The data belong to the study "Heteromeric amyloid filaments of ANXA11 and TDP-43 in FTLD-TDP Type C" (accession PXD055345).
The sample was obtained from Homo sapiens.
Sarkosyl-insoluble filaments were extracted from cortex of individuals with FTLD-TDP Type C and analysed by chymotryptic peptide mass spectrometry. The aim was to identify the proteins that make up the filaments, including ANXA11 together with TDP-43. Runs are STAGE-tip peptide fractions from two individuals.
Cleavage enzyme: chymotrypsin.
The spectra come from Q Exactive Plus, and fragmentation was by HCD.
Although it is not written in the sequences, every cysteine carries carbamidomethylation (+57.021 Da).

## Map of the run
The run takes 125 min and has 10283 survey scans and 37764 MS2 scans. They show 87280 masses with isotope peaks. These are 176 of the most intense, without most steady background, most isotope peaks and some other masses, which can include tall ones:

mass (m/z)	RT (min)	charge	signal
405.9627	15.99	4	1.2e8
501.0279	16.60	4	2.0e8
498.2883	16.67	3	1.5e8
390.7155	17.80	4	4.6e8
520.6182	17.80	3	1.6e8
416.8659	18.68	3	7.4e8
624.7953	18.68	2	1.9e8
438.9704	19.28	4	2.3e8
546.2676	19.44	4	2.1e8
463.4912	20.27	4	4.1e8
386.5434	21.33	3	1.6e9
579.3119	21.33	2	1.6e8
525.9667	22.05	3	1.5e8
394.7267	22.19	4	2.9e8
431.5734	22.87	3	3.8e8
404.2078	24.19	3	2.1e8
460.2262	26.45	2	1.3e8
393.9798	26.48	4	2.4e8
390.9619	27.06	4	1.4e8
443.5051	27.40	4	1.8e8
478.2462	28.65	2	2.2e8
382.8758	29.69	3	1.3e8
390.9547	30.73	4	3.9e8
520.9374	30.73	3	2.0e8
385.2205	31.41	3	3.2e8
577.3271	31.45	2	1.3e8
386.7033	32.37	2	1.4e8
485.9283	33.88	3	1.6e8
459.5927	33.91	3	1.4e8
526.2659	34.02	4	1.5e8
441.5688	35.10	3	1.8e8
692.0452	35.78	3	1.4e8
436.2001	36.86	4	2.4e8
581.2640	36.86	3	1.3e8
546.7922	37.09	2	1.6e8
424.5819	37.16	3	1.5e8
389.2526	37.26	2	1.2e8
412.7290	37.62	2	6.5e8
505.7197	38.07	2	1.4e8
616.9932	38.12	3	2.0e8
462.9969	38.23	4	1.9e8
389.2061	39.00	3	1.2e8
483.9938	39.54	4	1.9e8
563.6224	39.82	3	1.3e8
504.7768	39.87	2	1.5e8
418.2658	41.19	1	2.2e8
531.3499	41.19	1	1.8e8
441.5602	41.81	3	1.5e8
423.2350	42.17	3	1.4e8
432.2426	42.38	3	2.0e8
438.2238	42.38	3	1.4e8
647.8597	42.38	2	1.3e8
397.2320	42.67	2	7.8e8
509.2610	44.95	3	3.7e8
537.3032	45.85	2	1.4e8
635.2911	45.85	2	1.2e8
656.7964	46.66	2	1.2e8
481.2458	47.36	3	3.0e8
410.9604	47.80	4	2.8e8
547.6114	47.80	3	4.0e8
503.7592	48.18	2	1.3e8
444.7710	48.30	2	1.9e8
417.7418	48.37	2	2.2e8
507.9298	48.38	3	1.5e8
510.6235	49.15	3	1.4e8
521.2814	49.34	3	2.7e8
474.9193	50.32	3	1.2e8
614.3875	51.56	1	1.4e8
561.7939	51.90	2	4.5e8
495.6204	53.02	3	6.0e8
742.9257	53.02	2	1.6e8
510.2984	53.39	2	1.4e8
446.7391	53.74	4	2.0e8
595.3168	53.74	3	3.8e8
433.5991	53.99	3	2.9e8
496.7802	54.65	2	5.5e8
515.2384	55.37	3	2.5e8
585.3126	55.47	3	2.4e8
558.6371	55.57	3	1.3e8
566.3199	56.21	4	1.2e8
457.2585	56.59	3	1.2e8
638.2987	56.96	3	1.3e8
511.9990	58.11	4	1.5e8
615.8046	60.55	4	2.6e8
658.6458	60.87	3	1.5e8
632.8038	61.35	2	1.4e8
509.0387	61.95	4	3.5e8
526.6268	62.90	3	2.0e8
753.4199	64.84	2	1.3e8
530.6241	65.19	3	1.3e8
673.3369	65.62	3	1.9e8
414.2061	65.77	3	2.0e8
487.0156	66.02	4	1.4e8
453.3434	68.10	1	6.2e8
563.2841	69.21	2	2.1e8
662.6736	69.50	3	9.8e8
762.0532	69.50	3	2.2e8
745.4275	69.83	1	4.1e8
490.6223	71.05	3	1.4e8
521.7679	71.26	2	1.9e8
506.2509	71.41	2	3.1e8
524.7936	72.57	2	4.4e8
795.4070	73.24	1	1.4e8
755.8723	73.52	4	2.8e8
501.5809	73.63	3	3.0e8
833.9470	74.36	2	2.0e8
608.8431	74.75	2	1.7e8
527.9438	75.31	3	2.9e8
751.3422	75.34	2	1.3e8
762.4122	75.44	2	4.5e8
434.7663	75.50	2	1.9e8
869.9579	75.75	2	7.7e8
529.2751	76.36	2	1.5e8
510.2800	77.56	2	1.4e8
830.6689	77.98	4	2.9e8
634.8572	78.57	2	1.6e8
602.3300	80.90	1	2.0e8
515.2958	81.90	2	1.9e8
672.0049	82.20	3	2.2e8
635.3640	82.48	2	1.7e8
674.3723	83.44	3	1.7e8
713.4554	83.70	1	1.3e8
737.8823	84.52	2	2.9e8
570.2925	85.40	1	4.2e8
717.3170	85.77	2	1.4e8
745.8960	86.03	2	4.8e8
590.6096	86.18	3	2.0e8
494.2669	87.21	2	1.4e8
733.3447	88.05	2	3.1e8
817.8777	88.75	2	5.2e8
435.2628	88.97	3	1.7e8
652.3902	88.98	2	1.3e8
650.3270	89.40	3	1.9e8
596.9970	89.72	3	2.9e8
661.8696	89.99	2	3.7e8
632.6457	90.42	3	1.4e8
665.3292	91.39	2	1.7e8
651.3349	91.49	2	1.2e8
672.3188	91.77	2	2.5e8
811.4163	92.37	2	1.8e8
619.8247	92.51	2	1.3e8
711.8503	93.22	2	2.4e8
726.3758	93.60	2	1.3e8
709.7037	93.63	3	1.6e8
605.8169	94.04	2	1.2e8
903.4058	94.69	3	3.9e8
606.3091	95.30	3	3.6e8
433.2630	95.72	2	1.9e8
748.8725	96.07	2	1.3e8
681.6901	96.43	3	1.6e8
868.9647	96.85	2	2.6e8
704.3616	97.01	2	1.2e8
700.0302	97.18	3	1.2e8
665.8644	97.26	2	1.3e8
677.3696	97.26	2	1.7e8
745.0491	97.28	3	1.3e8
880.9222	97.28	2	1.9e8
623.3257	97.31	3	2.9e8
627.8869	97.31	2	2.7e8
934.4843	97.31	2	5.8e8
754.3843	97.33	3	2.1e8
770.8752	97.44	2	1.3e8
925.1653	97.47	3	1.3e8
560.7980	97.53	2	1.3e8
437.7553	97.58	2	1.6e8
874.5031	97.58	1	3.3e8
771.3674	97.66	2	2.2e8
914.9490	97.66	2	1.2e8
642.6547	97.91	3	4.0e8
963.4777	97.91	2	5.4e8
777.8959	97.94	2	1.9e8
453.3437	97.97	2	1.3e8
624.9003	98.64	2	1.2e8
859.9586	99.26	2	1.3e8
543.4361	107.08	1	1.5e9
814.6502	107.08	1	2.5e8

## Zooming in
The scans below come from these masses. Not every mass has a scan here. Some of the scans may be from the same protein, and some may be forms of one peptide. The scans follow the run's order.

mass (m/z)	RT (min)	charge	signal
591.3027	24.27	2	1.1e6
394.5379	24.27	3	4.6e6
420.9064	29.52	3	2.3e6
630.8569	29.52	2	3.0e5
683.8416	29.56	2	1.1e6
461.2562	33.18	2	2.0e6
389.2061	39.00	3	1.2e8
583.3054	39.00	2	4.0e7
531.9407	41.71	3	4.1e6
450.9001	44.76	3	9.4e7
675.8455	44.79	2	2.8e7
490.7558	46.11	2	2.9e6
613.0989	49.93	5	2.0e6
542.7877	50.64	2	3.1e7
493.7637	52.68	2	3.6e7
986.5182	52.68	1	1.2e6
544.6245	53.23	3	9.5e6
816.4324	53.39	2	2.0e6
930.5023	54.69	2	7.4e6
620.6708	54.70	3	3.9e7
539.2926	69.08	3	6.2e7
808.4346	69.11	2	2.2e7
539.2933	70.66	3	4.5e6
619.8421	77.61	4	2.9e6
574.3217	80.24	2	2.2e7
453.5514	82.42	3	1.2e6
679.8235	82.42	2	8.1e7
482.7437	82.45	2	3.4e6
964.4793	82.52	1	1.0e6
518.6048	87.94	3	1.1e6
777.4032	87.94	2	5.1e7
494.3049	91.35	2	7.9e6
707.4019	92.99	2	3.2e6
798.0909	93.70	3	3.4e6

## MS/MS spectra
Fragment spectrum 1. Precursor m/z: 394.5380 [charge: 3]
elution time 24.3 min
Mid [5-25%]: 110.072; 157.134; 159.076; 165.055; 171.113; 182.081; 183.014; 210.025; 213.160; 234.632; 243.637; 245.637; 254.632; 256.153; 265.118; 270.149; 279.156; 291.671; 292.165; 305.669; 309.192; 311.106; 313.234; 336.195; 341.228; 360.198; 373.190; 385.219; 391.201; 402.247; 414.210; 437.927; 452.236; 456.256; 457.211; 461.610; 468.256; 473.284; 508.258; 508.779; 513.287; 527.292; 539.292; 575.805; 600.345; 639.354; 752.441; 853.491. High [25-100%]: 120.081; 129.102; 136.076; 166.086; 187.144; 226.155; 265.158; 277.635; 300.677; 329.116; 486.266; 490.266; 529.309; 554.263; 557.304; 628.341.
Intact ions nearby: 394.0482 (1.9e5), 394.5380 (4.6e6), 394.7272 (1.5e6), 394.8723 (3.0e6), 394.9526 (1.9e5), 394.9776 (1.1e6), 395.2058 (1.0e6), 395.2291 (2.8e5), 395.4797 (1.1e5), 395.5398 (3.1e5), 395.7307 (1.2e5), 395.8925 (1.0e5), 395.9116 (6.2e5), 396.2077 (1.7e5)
Potential peptides: {"TLRDAAPKM[+15.9949]Y": "very high"}
Peaks accounted for: 557.304 is b5+, 554.263 is y4+, 136.076 is Y immonium, 329.116 is y2+, 486.266 is b4+, 277.635 is y4++, 529.309 is a5+, 628.341 is b6+, 490.266 is y4-CH4SO+, 187.144 is a2+, 265.118 is y2-CH4SO+, 373.190 is int PKM[+15.9949], 245.637 is y4-CH4SO++, 457.211 is y3+, 600.345 is a6+, 279.156 is b5++, 539.292 is b5-H2O+, 853.491 is b8+, 182.081 is y1+, 305.669 is b6-H2O++, 243.637 is b4++, 270.149 is b5-H2O++, 385.219 is int LRD, 456.256 is int LRDA, 468.256 is b4-H2O+, 234.632 is b4-H2O++, 414.210 is int RDAA, 311.106 is y2-H2O+

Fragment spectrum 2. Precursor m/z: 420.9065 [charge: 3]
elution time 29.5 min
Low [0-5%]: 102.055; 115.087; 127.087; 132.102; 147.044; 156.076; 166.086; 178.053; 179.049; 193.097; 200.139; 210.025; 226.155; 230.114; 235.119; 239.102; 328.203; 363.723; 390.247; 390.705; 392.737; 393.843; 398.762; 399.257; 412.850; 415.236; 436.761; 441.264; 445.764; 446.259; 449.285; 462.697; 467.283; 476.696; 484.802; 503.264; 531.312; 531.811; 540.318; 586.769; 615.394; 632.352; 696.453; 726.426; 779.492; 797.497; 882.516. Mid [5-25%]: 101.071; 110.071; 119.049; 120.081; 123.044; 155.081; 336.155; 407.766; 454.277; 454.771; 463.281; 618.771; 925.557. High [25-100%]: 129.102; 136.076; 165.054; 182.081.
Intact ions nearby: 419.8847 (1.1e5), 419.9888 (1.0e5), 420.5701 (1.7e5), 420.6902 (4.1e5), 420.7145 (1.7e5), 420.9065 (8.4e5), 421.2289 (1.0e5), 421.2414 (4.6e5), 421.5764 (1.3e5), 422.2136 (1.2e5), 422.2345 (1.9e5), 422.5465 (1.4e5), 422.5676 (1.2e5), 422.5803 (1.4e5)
Potential peptides: {"AKVRIQTQPGY": "very high"}
Peaks accounted for: 136.076 is Y immonium, 182.081 is y1+, 463.281 is b8++, 336.155 is y3+, 454.771 is b8-NH3++, 101.071 is Q immonium, 454.277 is b8-H2O++, 925.557 is b8+, 155.081 is int PG, 239.102 is y2+, 399.257 is b7++, 696.453 is b6+, 390.247 is b7-H2O++, 540.318 is b10++, 200.139 is b2+, 230.114 is int QT, 779.492 is b7-H2O+, 531.811 is b10-NH3++, 127.087 is int PG-CO, 797.497 is b7+, 531.312 is b10-H2O++

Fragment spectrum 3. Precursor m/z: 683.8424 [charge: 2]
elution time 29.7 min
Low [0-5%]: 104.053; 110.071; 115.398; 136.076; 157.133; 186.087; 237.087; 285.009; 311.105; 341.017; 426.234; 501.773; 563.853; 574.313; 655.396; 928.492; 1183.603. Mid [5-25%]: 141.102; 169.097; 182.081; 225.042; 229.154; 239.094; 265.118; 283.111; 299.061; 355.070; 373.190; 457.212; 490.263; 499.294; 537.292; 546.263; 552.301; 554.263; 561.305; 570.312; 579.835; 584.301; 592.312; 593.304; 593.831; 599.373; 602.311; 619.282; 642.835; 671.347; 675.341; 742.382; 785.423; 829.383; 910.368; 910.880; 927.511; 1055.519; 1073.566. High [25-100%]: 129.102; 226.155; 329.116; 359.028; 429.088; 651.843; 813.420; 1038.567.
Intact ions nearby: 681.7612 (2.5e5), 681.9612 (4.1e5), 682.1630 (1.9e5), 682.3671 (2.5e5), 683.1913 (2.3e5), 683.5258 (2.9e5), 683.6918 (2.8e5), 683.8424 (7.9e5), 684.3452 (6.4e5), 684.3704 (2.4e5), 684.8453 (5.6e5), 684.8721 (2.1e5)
Compared with scan 1, this peptide measures about 185.08 Da heavier. The peaks in common include scan 1's y1+, y2+, y3+ and y4+. Shifted by that mass: that scan's b4+ to 671.347 (b6+ here), b5+ to 742.382 (b7+ here), b6+ to 813.420 (b8+ here), b8+ to 1038.567 (b10+ here).
Potential peptides: {"ANTLRDAAPKM[+15.9949]Y": "very high"}
Peaks accounted for: 813.420 is b8+, 1038.567 is b10+, 651.843 is precursor-CH4SO++, 329.116 is y2+, 554.263 is y4+, 785.423 is a8+, 561.305 is y5-CH4SO+, 265.118 is y2-CH4SO+, 593.304 is b11++, 490.263 is y4-CH4SO+, 742.382 is b7+, 671.347 is b6+, 584.301 is b11-H2O++, 457.212 is y3+, 373.190 is int PKM[+15.9949], 182.081 is y1+, 104.053 is M immonium, 311.105 is y2-H2O+, 136.076 is Y immonium, 186.087 is b2+

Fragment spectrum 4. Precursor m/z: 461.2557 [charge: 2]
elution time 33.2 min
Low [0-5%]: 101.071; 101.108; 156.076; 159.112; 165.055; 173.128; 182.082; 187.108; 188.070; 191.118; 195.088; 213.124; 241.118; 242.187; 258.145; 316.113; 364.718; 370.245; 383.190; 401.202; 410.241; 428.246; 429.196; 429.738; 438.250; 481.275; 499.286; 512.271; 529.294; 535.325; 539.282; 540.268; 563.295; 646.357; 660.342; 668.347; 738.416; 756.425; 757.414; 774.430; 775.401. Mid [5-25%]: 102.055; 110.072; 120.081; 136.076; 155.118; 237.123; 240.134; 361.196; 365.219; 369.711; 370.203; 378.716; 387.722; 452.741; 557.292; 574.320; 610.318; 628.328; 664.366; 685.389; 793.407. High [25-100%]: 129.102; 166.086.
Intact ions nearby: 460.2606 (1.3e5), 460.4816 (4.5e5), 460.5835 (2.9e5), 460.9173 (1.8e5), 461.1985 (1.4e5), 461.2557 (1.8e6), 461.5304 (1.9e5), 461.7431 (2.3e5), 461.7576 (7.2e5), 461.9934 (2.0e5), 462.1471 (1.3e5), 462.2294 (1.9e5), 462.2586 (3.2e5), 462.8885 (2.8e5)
Potential peptides: {"KEEGLKAF": "very high"}
Peaks accounted for: 166.086 is y1+, 120.081 is F immonium, 237.123 is y2+, 557.292 is b5+, 452.741 is precursor-NH3++, 685.389 is b6+, 378.716 is b7++, 793.407 is y7+, 240.134 is b2-H2O+, 370.203 is b7-NH3++, 365.219 is y3+, 369.711 is b7-H2O++, 664.366 is y6+, 102.055 is E immonium, 756.425 is b7+, 258.145 is b2+, 529.294 is a5+, 540.268 is b5-NH3+, 646.357 is y6-H2O+, 535.325 is y5+, 316.113 is int EEG, 738.416 is b7-H2O+, 539.282 is b5-H2O+, 241.118 is b2-NH3+, 775.401 is y7-H2O+, 429.196 is int EEGL, 101.108 is a1+, 242.187 is int LK, 370.245 is int GLKA

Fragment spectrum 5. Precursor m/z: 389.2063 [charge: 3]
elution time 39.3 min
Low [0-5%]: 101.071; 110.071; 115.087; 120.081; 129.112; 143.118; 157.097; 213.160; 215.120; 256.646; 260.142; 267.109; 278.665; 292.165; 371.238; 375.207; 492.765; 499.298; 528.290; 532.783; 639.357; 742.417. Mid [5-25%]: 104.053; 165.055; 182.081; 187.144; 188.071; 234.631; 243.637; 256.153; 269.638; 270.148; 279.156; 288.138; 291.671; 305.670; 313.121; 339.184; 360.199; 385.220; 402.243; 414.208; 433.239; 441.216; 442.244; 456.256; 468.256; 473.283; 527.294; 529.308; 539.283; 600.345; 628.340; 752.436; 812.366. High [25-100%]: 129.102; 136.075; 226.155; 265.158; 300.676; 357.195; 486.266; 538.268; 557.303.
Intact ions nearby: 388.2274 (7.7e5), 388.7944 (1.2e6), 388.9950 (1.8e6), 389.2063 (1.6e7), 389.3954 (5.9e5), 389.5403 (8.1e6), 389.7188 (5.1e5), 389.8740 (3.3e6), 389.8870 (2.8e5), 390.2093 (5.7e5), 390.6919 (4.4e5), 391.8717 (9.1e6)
Compared with scan 1, this peptide measures about 16.00 Da lighter. Recurring here: that scan's b4+, b4++, b5+, b5++, b6+ and y1+. Shifted by that mass, divided by the ion's charge: that scan's y2+ to 313.121, y3+ to 441.216, y4+ to 538.268, y4++ to 269.638.
Potential peptides: {"TLRDAAPKMY": "very high"}
Peaks accounted for: 557.303 is b5+, 538.268 is y4+, 357.195 is int PKM, 486.266 is b4+, 136.075 is Y immonium, 529.308 is a5+, 628.340 is b6+, 187.144 is a2+, 269.638 is y4++, 182.081 is y1+, 104.053 is M immonium, 441.216 is y3+, 313.121 is y2+, 600.345 is a6+, 305.670 is b6-H2O++, 243.637 is b4++, 468.256 is b4-H2O+, 279.156 is b5++, 270.148 is b5-H2O++, 414.208 is int RDAA, 234.631 is b4-H2O++, 456.256 is int LRDA, 385.220 is int LRD, 371.238 is b3+, 129.112 is R immonium, 532.783 is y9++, 492.765 is b9++

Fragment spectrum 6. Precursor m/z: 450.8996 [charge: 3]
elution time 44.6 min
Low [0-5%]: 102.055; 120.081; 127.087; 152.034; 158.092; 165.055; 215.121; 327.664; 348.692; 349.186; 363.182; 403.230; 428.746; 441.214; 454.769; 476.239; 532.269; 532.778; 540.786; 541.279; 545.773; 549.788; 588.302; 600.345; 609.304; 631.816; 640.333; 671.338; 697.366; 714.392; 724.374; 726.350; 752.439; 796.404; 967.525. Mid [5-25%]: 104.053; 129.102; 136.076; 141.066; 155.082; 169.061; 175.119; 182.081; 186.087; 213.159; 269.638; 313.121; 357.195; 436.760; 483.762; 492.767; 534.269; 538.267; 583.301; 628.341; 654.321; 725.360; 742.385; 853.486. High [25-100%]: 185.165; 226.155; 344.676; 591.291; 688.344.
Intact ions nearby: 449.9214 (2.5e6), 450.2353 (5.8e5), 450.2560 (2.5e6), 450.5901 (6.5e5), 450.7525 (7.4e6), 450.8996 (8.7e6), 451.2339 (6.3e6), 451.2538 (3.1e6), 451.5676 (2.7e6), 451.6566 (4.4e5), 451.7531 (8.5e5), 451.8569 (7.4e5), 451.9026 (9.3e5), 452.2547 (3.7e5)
Compared with scan 3, the neutral mass is about 15.99 Da lighter. Recurring here: that scan's b2+, b6+, b7+ and y1+. Shifted by that mass: that scan's y2+ to 313.121, y3+ to 441.214, y4+ to 538.267.
Potential peptides: {"ANTLRDAAPKMY": "very high"}
Peaks accounted for: 538.267 is y4+, 742.385 is b7+, 169.061 is b2-NH3+, 104.053 is M immonium, 725.360 is b7-NH3+, 357.195 is int PKM, 186.087 is b2+, 182.081 is y1+, 313.121 is y2+, 136.076 is Y immonium, 583.301 is y10++, 654.321 is b6-NH3+, 269.638 is y4++, 671.338 is b6+, 631.816 is y11-NH3++, 724.374 is b7-H2O+, 640.333 is y11++, 714.392 is a7+, 441.214 is y3+, 532.778 is y9++, 363.182 is b7-NH3++, 796.404 is b8-NH3+, 158.092 is a2+, 327.664 is b6-NH3++, 609.304 is y5+, 476.239 is y8++

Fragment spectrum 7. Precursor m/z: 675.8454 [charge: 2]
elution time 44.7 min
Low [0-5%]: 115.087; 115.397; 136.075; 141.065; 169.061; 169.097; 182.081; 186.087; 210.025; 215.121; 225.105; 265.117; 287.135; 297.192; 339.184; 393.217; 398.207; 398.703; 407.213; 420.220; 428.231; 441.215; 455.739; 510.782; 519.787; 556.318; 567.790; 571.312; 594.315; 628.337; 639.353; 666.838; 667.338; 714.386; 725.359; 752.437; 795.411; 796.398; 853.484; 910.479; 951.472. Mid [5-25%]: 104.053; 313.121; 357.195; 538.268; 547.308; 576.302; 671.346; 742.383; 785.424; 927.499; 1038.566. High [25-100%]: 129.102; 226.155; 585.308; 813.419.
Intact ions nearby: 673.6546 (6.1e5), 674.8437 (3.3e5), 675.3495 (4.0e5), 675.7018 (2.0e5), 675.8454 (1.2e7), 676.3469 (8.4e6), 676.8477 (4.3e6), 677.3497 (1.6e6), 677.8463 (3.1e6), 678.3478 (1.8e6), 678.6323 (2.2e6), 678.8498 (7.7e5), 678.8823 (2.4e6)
Same neutral mass as scan 6, at another charge and at about the same time. Recurring here: that scan's b2+, b6+, b7+, y1+, y2+, y3+ and y4+.
Potential peptides: {"ANTLRDAAPKMY": "very high"}
Peaks accounted for: 813.419 is b8+, 226.155 is int PK, 585.308 is b11++, 1038.566 is b10+, 576.302 is b11-H2O++, 785.424 is a8+, 104.053 is M immonium, 538.268 is y4+, 313.121 is y2+, 742.383 is b7+, 357.195 is int PKM, 671.346 is b6+, 186.087 is b2+, 182.081 is y1+, 796.398 is b8-NH3+, 455.739 is b9++, 441.215 is y3+, 398.703 is b8-NH3++, 297.192 is int APK, 510.782 is b10-H2O++, 287.135 is b3+, 795.411 is b8-H2O+, 714.386 is a7+, 519.787 is b10++, 910.479 is b9+, 556.318 is b5+, 398.207 is b8-H2O++, 407.213 is b8++, 666.838 is precursor-H2O++, 169.061 is b2-NH3+, 136.075 is Y immonium, 725.359 is b7-NH3+, 428.231 is int APKM, 169.097 is int AP, 951.472 is y8+

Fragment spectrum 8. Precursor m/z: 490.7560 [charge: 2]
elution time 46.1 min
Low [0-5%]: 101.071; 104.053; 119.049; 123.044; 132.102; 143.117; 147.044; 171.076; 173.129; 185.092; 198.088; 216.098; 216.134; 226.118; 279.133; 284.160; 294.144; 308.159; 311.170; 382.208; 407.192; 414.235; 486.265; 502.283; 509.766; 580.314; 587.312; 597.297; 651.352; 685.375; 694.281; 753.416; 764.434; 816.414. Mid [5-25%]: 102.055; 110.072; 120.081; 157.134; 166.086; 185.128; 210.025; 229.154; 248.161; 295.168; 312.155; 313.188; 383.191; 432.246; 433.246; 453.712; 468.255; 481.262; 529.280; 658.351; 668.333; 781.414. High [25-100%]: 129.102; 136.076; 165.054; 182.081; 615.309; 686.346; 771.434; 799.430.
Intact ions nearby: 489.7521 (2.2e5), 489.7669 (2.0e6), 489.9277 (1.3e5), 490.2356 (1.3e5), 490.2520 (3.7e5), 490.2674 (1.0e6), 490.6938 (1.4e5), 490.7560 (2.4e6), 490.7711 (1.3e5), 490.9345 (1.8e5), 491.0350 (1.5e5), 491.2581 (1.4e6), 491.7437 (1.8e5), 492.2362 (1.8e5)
Potential peptides: {"ERTVEALY": "high"}
Peaks accounted for: 686.346 is b6+, 182.081 is y1+, 136.076 is Y immonium, 799.430 is b7+, 771.434 is a7+, 615.309 is b5+, 658.351 is a6+, 295.168 is y2+, 102.055 is a1+, 668.333 is b6-H2O+, 781.414 is b7-H2O+, 185.128 is int AL, 157.134 is int AL-CO, 468.255 is b4-H2O+, 486.265 is b4+, 587.312 is a5+, 597.297 is b5-H2O+, 308.159 is b5++

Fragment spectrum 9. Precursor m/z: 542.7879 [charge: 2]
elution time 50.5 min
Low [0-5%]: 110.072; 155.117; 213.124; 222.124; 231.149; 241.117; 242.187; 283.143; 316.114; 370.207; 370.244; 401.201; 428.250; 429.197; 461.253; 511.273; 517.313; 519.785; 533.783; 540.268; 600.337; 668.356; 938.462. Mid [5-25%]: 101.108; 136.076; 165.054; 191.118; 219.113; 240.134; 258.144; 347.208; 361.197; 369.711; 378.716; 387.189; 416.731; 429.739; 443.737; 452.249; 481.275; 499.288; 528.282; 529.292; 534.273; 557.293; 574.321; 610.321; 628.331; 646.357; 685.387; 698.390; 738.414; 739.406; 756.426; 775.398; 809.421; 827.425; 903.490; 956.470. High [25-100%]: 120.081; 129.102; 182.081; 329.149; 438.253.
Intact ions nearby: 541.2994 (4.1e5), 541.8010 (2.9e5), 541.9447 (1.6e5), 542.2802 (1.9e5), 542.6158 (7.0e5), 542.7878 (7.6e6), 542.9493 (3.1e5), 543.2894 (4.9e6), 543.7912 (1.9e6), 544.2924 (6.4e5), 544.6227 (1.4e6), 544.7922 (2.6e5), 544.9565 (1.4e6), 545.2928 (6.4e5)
Relative to scan 4, the neutral mass is about 163.06 Da heavier. Shared peaks include that scan's b2+, b5+, b6+, b7+ and b7++. Moved by the same mass: that scan's y1+ to 329.149 (y2+ here), y3+ to 528.282 (y4+ here), y5+ to 698.390 (y6+ here), y6+ to 827.425 (y7+ here), y7+ to 956.470 (y8+ here).
Potential peptides: {"KEEGLKAFY": "very high"}
Peaks accounted for: 120.081 is F immonium, 329.149 is y2+, 182.081 is y1+, 557.293 is b5+, 240.134 is b2-H2O+, 452.249 is b8++, 685.387 is b6+, 534.273 is precursor-NH3++, 191.118 is int AF-CO, 219.113 is int AF, 956.470 is y8+, 738.414 is b7-H2O+, 136.076 is Y immonium, 827.425 is y7+, 756.426 is b7+, 369.711 is b7-H2O++, 528.282 is y4+, 378.716 is b7++, 903.490 is b8+, 258.144 is b2+, 443.737 is b8-NH3++, 809.421 is y7-H2O+, 101.108 is a1+, 698.390 is y6+, 387.189 is b3+, 347.208 is int KAF, 938.462 is y8-H2O+, 540.268 is b5-NH3+, 370.244 is int GLKA, 241.117 is b2-NH3+, 370.207 is b7-NH3++, 429.197 is int EEGL, 316.114 is int EEG, 428.250 is int EGLK, 533.783 is precursor-H2O++, 242.187 is int LK, 668.356 is b6-NH3+

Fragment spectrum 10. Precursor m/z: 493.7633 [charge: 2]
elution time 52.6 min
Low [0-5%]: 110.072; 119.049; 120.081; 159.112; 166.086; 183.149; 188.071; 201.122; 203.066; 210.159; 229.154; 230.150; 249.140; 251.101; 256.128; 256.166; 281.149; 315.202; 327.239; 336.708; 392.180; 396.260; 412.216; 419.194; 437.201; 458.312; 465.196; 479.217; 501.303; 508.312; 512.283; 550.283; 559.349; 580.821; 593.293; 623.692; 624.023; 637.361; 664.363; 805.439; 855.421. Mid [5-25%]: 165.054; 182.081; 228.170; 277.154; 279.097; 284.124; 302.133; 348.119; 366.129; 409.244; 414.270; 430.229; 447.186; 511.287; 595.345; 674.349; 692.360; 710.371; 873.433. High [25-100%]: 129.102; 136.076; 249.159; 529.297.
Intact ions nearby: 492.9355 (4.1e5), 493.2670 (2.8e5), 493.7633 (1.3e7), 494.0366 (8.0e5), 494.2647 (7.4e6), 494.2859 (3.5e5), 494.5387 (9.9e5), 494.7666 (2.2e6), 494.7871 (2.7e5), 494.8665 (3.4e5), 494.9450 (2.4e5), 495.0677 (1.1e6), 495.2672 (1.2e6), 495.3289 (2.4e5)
Potential peptides: {"IYDSVKVY": "very high"}
Peaks accounted for: 136.076 is Y immonium, 249.159 is a2+, 710.371 is y6+, 692.360 is y6-H2O+, 409.244 is y3+, 228.170 is int VK, 284.124 is int DSV-H2O, 873.433 is y7+, 182.081 is y1+, 277.154 is b2+, 414.270 is int SVKV, 430.229 is int DSVK, 366.129 is int YDS, 595.345 is y5+, 348.119 is int YDS-H2O, 302.133 is int DSV, 279.097 is int YD, 392.180 is b3+, 465.196 is int YDSV, 315.202 is int SVK, 508.312 is y4+, 281.149 is y2+, 805.439 is b7+, 203.066 is int DS, 327.239 is int VKV, 855.421 is y7-H2O+, 251.101 is int YD-CO, 479.217 is b4+

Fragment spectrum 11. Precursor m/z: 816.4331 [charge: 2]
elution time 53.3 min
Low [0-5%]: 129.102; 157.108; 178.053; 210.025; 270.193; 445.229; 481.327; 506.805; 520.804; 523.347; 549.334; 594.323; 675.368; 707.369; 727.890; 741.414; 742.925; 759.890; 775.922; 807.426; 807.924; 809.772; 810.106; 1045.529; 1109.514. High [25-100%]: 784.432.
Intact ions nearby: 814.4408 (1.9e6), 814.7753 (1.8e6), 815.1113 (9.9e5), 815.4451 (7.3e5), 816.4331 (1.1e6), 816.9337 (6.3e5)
Potential peptides: {"RLPRPPPPEM[+15.9949]PESL": "high"}
Peaks accounted for: 784.432 is precursor-CH4SO++, 807.924 is precursor-NH3++, 523.347 is b4+, 707.369 is b12++, 807.426 is precursor-H2O++, 520.804 is b9++, 1109.514 is y10+, 445.229 is y4+, 594.323 is b10++, 270.193 is b2+

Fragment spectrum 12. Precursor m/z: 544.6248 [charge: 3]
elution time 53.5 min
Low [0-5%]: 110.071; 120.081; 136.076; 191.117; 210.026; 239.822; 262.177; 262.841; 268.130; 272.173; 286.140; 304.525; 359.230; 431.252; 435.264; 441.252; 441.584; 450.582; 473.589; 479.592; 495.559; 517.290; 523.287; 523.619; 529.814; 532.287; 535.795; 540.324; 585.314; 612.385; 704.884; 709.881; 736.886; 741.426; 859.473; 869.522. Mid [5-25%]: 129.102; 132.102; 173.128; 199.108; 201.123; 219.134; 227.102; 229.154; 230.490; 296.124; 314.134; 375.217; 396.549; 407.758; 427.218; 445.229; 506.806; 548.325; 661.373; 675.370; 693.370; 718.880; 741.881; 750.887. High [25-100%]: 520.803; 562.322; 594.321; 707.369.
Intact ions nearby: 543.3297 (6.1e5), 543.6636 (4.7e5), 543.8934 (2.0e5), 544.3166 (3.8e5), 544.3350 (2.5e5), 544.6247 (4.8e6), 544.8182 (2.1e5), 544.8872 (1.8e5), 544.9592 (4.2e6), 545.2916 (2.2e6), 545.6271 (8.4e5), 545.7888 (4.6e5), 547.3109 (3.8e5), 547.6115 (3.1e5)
The same neutral mass as scan 11, at another charge and at about the same time. The peaks in common include that scan's b9++, b10++, b12++ and y4+.
Potential peptides: {"RLPRPPPPEM[+15.9949]PESL": "very high"}
Peaks accounted for: 594.321 is b10++, 520.803 is b9++, 707.369 is b12++, 219.134 is y2+, 227.102 is int PE, 132.102 is y1+, 199.108 is int PE-CO, 314.134 is int PES, 750.887 is b13++, 445.229 is y4+, 407.758 is b7++, 296.124 is int PES-H2O, 741.881 is b13-H2O++, 201.123 is y2-H2O+, 427.218 is y4-H2O+, 585.314 is b10-H2O++, 523.619 is precursor-CH4SO+++ iso1, 523.287 is precursor-CH4SO+++, 359.230 is b6++, 262.177 is b4++

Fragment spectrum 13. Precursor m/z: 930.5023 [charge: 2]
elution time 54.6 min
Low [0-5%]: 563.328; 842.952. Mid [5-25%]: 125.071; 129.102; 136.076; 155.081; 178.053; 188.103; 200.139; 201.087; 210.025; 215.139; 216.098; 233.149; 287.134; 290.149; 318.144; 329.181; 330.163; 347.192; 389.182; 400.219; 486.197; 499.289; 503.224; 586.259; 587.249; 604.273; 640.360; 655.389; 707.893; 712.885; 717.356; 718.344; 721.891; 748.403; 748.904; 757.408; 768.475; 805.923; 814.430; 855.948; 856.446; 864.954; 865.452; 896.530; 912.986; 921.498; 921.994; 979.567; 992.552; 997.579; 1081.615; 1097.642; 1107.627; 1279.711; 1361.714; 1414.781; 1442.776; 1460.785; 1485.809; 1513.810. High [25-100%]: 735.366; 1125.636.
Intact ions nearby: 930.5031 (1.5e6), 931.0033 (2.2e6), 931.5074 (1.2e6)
Potential peptides: {"EAAKVRIQTQPGYANTL": "very high"}
Peaks accounted for: 1125.636 is b10+, 735.366 is y7+, 921.994 is precursor-NH3++, 503.224 is int PGYAN, 718.344 is y7-NH3+, 1097.642 is a10+, 896.530 is b8+, 1442.776 is b13+, 216.098 is int NT, 389.182 is int PGYA, 233.149 is y2+, 318.144 is int PGY, 1513.810 is b14+, 814.430 is b15++, 400.219 is b4+, 329.181 is y3-H2O+, 1107.627 is b10-H2O+, 721.891 is b13++, 757.408 is b14++, 921.498 is precursor-H2O++, 997.579 is b9+, 717.356 is y7-H2O+, 865.452 is b16++ iso1, 655.389 is b6+, 215.139 is y2-H2O+, 1279.711 is b12+, 287.134 is int ANT, 330.163 is y3-NH3+, 856.446 is b16-NH3++, 864.954 is b16++, 155.081 is int PG, 604.273 is int PGYANT, 640.360 is b12++, 201.087 is b2+, 136.076 is Y immonium, 712.885 is b13-H2O++, 748.904 is b14-H2O++ iso1, 748.403 is b14-H2O++, 499.289 is b5+, 188.103 is int NT-CO, 1361.714 is y12+, 979.567 is b9-H2O+, 200.139 is int AK, 347.192 is y3+, 855.948 is b16-H2O++, 805.923 is b15-NH3++, 768.475 is b7+, 1485.809 is a14+, 1460.785 is y13+, 1414.781 is a13+

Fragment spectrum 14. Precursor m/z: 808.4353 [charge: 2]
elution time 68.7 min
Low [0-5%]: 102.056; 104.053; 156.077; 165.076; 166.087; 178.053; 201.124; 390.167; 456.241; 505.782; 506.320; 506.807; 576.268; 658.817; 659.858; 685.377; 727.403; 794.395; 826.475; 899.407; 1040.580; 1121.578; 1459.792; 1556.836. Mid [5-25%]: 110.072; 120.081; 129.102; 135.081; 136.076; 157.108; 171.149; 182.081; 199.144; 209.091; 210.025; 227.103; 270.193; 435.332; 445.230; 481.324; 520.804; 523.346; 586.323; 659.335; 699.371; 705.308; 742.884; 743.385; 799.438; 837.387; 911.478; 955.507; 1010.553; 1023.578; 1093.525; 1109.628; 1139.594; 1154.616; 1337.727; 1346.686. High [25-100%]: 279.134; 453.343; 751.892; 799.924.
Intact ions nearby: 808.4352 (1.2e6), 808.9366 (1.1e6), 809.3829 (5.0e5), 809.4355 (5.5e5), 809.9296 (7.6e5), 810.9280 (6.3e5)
Relative to scan 11, the neutral mass is about 16.00 Da lighter. Recurring here: that scan's b2+, b4+, b9++ and y4+. Shifted by that mass, divided by the ion's charge: scan 11's b10++ to 586.323, b12++ to 699.371, y10+ to 1093.525.
Potential peptides: {"RLPRPPPPEMPESL": "very high"}
Peaks accounted for: 799.924 is precursor-NH3++, 699.371 is b12++, 520.804 is b9++, 1093.525 is y10+, 445.230 is y4+, 523.346 is b4+, 1154.616 is b10-NH3+, 586.323 is b10++, 1346.686 is y12+, 743.385 is b13++ iso1, 799.438 is precursor-H2O++, 270.193 is b2+, 742.884 is b13++, 705.308 is y6+, 1023.578 is b9-NH3+, 899.407 is y8+, 576.268 is y5+, 104.053 is M immonium, 506.320 is b4-NH3+, 201.124 is y2-H2O+, 102.056 is E immonium, 1040.580 is b9+

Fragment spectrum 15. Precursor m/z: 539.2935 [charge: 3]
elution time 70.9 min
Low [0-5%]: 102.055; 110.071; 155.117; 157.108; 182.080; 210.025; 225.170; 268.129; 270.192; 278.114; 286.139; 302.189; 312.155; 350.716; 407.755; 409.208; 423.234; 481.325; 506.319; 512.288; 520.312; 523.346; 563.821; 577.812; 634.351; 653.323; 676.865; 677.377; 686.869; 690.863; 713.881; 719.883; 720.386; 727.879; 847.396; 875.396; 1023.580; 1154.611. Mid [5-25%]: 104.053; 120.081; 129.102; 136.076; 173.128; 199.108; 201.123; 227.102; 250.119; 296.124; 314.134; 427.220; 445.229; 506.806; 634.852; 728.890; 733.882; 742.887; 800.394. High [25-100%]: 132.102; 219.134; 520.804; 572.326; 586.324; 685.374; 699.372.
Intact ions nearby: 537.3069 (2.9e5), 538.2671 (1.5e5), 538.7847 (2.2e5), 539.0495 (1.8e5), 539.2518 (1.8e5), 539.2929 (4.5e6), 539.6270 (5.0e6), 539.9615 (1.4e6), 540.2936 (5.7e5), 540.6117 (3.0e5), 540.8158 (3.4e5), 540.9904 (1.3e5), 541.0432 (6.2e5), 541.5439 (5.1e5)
The same neutral mass as scan 14, in a different charge state, but 2 min later. Shared peaks include that scan's b2+, b4+, b9++, b10++, b12++, b13++ and y4+.
Potential peptides: {"RLPRPPPPEMPESL": "very high"}
Peaks accounted for: 586.324 is b10++, 699.372 is b12++, 520.804 is b9++, 219.134 is y2+, 132.102 is y1+, 742.887 is b13++, 227.102 is int PE, 733.882 is b13-H2O++, 201.123 is y2-H2O+, 199.108 is int PE-CO, 445.229 is y4+, 314.134 is int PES, 427.220 is y4-H2O+, 104.053 is M immonium, 634.852 is b11++, 296.124 is int PES-H2O, 512.288 is b9-NH3++, 523.346 is b4+, 1023.580 is b9-NH3+, 577.812 is b10-NH3++, 302.189 is b5-NH3++, 350.716 is b6-NH3++, 690.863 is b12-NH3++, 1154.611 is b10-NH3+, 270.192 is b2+, 506.319 is b4-NH3+, 407.755 is b7++, 102.055 is E immonium

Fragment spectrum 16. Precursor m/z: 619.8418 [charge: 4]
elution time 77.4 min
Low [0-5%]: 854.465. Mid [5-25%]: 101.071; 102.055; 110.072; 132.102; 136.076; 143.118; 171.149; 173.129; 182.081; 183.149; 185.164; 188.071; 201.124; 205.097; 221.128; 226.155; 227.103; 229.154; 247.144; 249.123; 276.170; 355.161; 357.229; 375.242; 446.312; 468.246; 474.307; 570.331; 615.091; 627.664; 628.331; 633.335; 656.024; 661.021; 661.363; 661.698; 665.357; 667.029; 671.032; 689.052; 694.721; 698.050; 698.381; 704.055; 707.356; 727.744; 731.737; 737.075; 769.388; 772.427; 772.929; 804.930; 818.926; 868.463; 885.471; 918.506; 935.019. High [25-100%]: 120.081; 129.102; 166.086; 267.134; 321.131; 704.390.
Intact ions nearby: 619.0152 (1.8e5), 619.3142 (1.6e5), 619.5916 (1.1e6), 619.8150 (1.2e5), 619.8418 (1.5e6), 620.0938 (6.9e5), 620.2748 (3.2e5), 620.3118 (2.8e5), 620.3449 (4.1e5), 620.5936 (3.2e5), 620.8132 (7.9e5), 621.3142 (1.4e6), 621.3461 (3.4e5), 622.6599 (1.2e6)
Potential peptides: {"KFVVPKPRSECSKPEQLVVTF with an M+1 precursor": "very high"}
Peaks accounted for: 166.086 is y1+, 120.081 is F immonium, 267.134 is y2+, 704.390 is b18+++ iso1, 474.307 is b4+, 704.055 is b18+++, 671.032 is b17+++, 201.124 is int VT, 173.129 is int VT-CO, 355.161 is int PEQ, 249.123 is y2-H2O+, 633.335 is b16+++, 276.170 is b2+, 227.103 is int PE, 375.242 is b3+, 885.471 is b15++, 468.246 is int PEQL, 247.144 is int FV, 737.075 is b19+++, 446.312 is a4+, 101.071 is Q immonium, 102.055 is E immonium, 615.091 is precursor-H2O++++, 772.929 is b13++ iso1, 772.427 is b13++, 357.229 is b3-H2O+, 226.155 is int PK

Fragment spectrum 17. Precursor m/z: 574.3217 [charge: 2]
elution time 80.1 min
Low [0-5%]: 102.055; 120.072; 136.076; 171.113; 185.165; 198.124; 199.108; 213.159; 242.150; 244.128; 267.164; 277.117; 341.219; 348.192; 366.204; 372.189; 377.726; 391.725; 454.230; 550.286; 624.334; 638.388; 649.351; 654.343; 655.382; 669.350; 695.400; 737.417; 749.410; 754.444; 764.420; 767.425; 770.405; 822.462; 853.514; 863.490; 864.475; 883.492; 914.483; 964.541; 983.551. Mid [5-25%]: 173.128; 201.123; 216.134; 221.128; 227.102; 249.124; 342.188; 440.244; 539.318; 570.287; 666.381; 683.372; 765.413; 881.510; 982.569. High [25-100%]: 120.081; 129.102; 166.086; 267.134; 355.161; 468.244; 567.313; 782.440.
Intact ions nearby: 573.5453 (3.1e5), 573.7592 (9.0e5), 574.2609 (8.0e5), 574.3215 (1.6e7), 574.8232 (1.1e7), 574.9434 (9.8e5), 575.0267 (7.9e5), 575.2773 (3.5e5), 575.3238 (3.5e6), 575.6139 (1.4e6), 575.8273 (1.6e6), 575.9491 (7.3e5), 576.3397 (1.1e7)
Potential peptides: {"SKPEQLVVTF": "very high"}
Peaks accounted for: 267.134 is y2+, 166.086 is y1+, 120.081 is F immonium, 567.313 is int PEQLV, 468.244 is int PEQL, 355.161 is int PEQ, 782.440 is b7+, 881.510 is b8+, 216.134 is b2+, 201.123 is int VT, 683.372 is b6+, 666.381 is int PEQLVV, 249.124 is y2-H2O+, 173.128 is int VT-CO, 227.102 is int PE, 765.413 is b7-NH3+, 570.287 is b5+, 342.188 is b6++, 198.124 is b2-H2O+, 391.725 is b7++, 348.192 is y3-H2O+, 341.219 is int QLV, 199.108 is b2-NH3+, 964.541 is b9-H2O+, 102.055 is E immonium, 655.382 is a6+, 213.159 is int LV, 185.165 is int LV-CO, 242.150 is int QL, 864.475 is b8-NH3+, 754.444 is a7+, 853.514 is a8+, 366.204 is y3+

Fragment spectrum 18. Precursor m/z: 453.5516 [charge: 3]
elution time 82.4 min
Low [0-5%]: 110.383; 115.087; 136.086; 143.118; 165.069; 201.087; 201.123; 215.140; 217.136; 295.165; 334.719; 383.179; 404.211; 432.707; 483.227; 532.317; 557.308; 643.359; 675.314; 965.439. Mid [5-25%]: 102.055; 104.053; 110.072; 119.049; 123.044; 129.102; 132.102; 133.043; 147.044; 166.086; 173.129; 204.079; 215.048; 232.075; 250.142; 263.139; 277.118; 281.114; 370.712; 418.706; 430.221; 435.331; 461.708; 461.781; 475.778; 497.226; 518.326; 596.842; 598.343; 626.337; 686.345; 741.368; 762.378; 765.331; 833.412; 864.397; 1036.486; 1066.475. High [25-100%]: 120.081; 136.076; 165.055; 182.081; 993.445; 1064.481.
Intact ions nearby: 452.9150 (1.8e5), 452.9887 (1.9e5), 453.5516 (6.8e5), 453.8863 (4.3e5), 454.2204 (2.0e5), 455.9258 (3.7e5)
Against scan 8, the neutral mass is about 378.14 Da heavier. Shared peaks include scan 8's y1+ and y2+. Shifted by that mass, divided by the ion's charge: scan 8's b4+ to 864.397 (b7+ here), b5+ to 993.445 (b8+ here), b5++ to 497.226 (b8++ here), b6+ to 1064.481 (b9+ here).
Potential peptides: {"ACFERTVEALY": "very high"}
Peaks accounted for: 182.081 is y1+, 136.076 is Y immonium, 993.445 is b8+, 120.081 is F immonium, 1064.481 is b9+, 232.075 is b2+, 102.055 is E immonium, 1036.486 is a9+, 204.079 is a2+, 864.397 is b7+, 173.129 is int TV-CO, 765.331 is b6+, 277.118 is int FE, 133.043 is C(cam) immonium, 497.226 is b8++, 201.123 is int TV, 295.165 is y2+, 201.087 is int EA, 432.707 is b7++

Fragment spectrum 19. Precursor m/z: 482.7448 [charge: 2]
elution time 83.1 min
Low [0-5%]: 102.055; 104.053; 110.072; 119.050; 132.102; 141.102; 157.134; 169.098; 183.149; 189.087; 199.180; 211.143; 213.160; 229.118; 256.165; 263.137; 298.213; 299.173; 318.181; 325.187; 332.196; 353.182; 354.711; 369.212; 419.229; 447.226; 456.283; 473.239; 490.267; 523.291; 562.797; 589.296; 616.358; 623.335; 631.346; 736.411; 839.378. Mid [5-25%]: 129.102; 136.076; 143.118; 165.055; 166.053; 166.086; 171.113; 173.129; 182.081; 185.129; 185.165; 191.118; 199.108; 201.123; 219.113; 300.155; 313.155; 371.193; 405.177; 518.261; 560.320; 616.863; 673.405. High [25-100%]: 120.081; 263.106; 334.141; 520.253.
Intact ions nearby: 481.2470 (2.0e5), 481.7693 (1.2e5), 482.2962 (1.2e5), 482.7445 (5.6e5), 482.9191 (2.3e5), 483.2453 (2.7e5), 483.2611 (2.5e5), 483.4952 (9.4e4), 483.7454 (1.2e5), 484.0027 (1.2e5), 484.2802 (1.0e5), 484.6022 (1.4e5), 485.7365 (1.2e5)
Potential peptides: {"FADIALAPM[+15.9949]": "very high"}
Peaks accounted for: 263.106 is y2+, 120.081 is F immonium, 334.141 is b3+, 166.053 is y1+, 199.108 is y2-CH4SO+, 191.118 is a2+, 219.113 is b2+, 300.155 is int ADI, 201.123 is int DI-CO, 518.261 is b5+, 185.129 is int IA, 371.193 is int ADIA, 169.098 is int AP, 256.165 is int ALA, 104.053 is M immonium, 490.267 is a5+, 157.134 is int IA-CO, 229.118 is int DI, 447.226 is b4+, 141.102 is int AP-CO, 419.229 is a4+, 298.213 is int IAL, 102.055 is y1-CH4SO+, 631.346 is b6+

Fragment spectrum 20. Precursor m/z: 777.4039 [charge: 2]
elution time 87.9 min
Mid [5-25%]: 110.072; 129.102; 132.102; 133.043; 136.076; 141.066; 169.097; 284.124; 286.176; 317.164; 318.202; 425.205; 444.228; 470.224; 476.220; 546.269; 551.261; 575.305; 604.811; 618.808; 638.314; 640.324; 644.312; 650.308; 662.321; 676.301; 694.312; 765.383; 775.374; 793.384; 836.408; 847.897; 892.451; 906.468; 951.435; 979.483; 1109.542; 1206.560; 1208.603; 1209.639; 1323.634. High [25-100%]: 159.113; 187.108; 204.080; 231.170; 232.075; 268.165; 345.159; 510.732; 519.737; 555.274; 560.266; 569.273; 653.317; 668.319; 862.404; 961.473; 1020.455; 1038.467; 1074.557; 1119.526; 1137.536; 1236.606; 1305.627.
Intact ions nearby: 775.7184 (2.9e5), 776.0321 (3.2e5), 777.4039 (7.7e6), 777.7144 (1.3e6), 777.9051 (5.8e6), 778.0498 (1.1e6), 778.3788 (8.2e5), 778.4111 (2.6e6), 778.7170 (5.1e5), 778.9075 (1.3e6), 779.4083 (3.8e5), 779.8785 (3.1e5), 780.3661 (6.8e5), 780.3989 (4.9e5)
Potential peptides: {"CAIVSHPADSVVSVL": "very high"}
Peaks accounted for: 187.108 is int VS, 232.075 is b2+, 519.737 is b10++, 345.159 is b3+, 1137.536 is b11+, 1305.627 is b13-H2O+, 159.113 is int VS-CO, 1038.467 is b10+, 653.317 is b13-H2O++, 560.266 is b11-H2O++, 231.170 is y2+, 510.732 is b10-H2O++, 1236.606 is b12+, 204.080 is a2+, 668.319 is b6+, 1119.526 is b11-H2O+, 569.273 is b11++, 1020.455 is b10-H2O+, 268.165 is int SVV-H2O, 650.308 is b6-H2O+, 951.435 is b9+, 1323.634 is b13+, 444.228 is b4+, 169.097 is int PA, 317.164 is a3+, 640.324 is a6+, 662.321 is b13++, 132.102 is y1+, 133.043 is a1+, 476.220 is b9++, 318.202 is y3+, 1109.542 is a11+, 618.808 is b12++, 836.408 is b8+, 110.072 is H immonium, 286.176 is int SVV, 284.124 is int PAD, 470.224 is int PADSV, 1209.639 is y12+, 1208.603 is a12+

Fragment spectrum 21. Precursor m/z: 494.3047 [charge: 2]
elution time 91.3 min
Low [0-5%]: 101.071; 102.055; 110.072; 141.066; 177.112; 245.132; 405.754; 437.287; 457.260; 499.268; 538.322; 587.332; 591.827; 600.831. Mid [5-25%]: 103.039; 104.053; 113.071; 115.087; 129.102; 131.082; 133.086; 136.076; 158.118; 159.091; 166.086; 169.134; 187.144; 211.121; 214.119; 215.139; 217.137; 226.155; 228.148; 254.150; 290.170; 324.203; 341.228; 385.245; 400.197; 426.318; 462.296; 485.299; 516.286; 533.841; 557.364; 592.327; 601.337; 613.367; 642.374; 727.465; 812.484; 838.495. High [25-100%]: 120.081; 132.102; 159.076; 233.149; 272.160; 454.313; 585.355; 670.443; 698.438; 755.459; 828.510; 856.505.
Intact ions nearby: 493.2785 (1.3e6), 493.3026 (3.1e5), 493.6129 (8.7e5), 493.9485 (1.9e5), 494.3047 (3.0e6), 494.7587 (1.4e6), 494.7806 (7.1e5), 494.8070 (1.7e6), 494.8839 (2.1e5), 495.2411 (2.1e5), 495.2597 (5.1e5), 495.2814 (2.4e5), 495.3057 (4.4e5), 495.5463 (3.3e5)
Potential peptides: {"ARIIMIGTL": "very high"}
Peaks accounted for: 585.355 is b5+, 272.160 is y3-H2O+, 132.102 is y1+, 755.459 is b7+, 698.438 is b6+, 670.443 is a6+, 233.149 is y2+, 159.076 is int GT, 856.505 is b8+, 454.313 is b4+, 828.510 is a8+, 838.495 is b8-H2O+, 215.139 is y2-H2O+, 485.299 is precursor-H2O++, 131.082 is int GT-CO, 104.053 is M immonium, 385.245 is y4-H2O+, 727.465 is a7+, 217.137 is int IM-CO, 426.318 is a4+, 211.121 is b2-NH3+, 228.148 is b2+, 516.286 is y5-H2O+, 290.170 is y3+, 341.228 is b3+, 324.203 is b3-NH3+, 141.066 is int GT-H2O, 245.132 is int IM, 437.287 is b4-NH3+

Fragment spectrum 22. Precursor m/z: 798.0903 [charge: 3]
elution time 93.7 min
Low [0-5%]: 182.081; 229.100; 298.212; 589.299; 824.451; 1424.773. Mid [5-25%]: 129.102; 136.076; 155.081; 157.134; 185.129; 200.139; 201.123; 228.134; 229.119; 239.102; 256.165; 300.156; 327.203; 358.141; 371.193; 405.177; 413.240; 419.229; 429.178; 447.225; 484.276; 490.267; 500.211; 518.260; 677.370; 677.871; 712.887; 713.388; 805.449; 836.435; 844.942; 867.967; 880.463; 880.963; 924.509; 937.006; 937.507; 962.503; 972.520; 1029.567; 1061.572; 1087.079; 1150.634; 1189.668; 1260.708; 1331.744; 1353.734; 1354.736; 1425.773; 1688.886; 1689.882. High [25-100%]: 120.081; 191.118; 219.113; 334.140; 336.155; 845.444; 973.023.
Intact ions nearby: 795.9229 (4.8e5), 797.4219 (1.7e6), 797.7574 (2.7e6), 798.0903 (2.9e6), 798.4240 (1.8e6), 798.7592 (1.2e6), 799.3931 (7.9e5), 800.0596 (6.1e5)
Potential peptides: {"FADIALAPMEAAKVRIQTQPGY with an M+2 precursor": "very high"}
Peaks accounted for: 120.081 is F immonium, 334.140 is b3+, 336.155 is y3+, 191.118 is a2+, 845.444 is y15++ iso1, 219.113 is b2+, 973.023 is y18++ iso1, 880.963 is y16++ iso1, 300.156 is int ADI, 844.942 is y15++, 201.123 is int DI-CO, 937.507 is y17++ iso1, 419.229 is a4+, 185.129 is int IA, 972.520 is y18++, 1689.882 is y15+ iso1, 880.463 is y16++, 155.081 is int PG, 518.260 is b5+, 371.193 is int ADIA, 1688.886 is y15+, 447.225 is b4+, 429.178 is int APME, 937.006 is y17++, 229.119 is int DI, 962.503 is y8+, 413.240 is int DIAL, 358.141 is int PME, 200.139 is int AK, 1061.572 is y9+, 256.165 is int ALA, 1189.668 is y10+, 1260.708 is y11+, 1331.744 is y12+, 157.134 is int IA-CO, 239.102 is y2+, 490.267 is a5+, 136.076 is Y immonium, 836.435 is y15-NH3++, 298.212 is int IAL, 182.081 is y1+, 229.100 is int PM

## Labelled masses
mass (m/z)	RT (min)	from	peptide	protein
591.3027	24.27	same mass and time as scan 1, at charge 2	TLRDAAPKM[+15.9949]Y	SLC25A3
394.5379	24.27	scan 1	TLRDAAPKM[+15.9949]Y	SLC25A3
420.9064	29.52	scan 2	AKVRIQTQPGY	SLC25A3
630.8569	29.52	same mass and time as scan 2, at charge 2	AKVRIQTQPGY	SLC25A3
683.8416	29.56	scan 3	ANTLRDAAPKM[+15.9949]Y	SLC25A3
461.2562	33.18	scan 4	KEEGLKAF	SLC25A3
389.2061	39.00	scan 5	TLRDAAPKMY	SLC25A3
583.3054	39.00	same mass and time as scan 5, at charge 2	TLRDAAPKMY	SLC25A3
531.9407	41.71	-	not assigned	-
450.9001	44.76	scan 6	ANTLRDAAPKMY	SLC25A3
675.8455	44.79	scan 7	ANTLRDAAPKMY	SLC25A3
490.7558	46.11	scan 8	ERTVEALY	SLC25A3
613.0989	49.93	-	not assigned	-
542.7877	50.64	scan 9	KEEGLKAFY	SLC25A3
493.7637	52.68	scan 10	IYDSVKVY	SLC25A3
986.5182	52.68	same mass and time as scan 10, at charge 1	IYDSVKVY	SLC25A3
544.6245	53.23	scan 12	RLPRPPPPEM[+15.9949]PESL	SLC25A3
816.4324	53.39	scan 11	RLPRPPPPEM[+15.9949]PESL	SLC25A3
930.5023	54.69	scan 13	EAAKVRIQTQPGYANTL	SLC25A3
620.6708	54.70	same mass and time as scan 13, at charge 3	EAAKVRIQTQPGYANTL	SLC25A3
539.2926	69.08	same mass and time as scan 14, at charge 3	RLPRPPPPEMPESL	SLC25A3
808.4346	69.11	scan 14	RLPRPPPPEMPESL	SLC25A3
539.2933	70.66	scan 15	RLPRPPPPEMPESL	SLC25A3
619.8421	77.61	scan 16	KFVVPKPRSECSKPEQLVVTF with an M+1 precursor	SLC25A3
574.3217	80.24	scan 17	SKPEQLVVTF	SLC25A3
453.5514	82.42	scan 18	ACFERTVEALY	SLC25A3
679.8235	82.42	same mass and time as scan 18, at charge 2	ACFERTVEALY	SLC25A3
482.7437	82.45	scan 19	FADIALAPM[+15.9949]	SLC25A3
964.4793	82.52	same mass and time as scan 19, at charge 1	FADIALAPM[+15.9949]	SLC25A3
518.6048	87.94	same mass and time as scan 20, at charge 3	CAIVSHPADSVVSVL	SLC25A3
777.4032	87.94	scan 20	CAIVSHPADSVVSVL	SLC25A3
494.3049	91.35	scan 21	ARIIMIGTL	SLC25A3
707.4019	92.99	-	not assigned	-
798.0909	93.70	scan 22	FADIALAPMEAAKVRIQTQPGY with an M+2 precursor	SLC25A3

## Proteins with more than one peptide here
- Scans 1, 2, 3, 4, 5, 6, 7, 8, 9, 10, 11, 12, 13, 14, 15, 16, 17, 18, 19, 20, 21 and 22: 16 peptides of Solute carrier family 25 member 3 (SLC25A3, Q00325). These scans cover residues 175-217, 236-267, 277-291, 317-325, 332-339 and 341-354 of its 362 residues.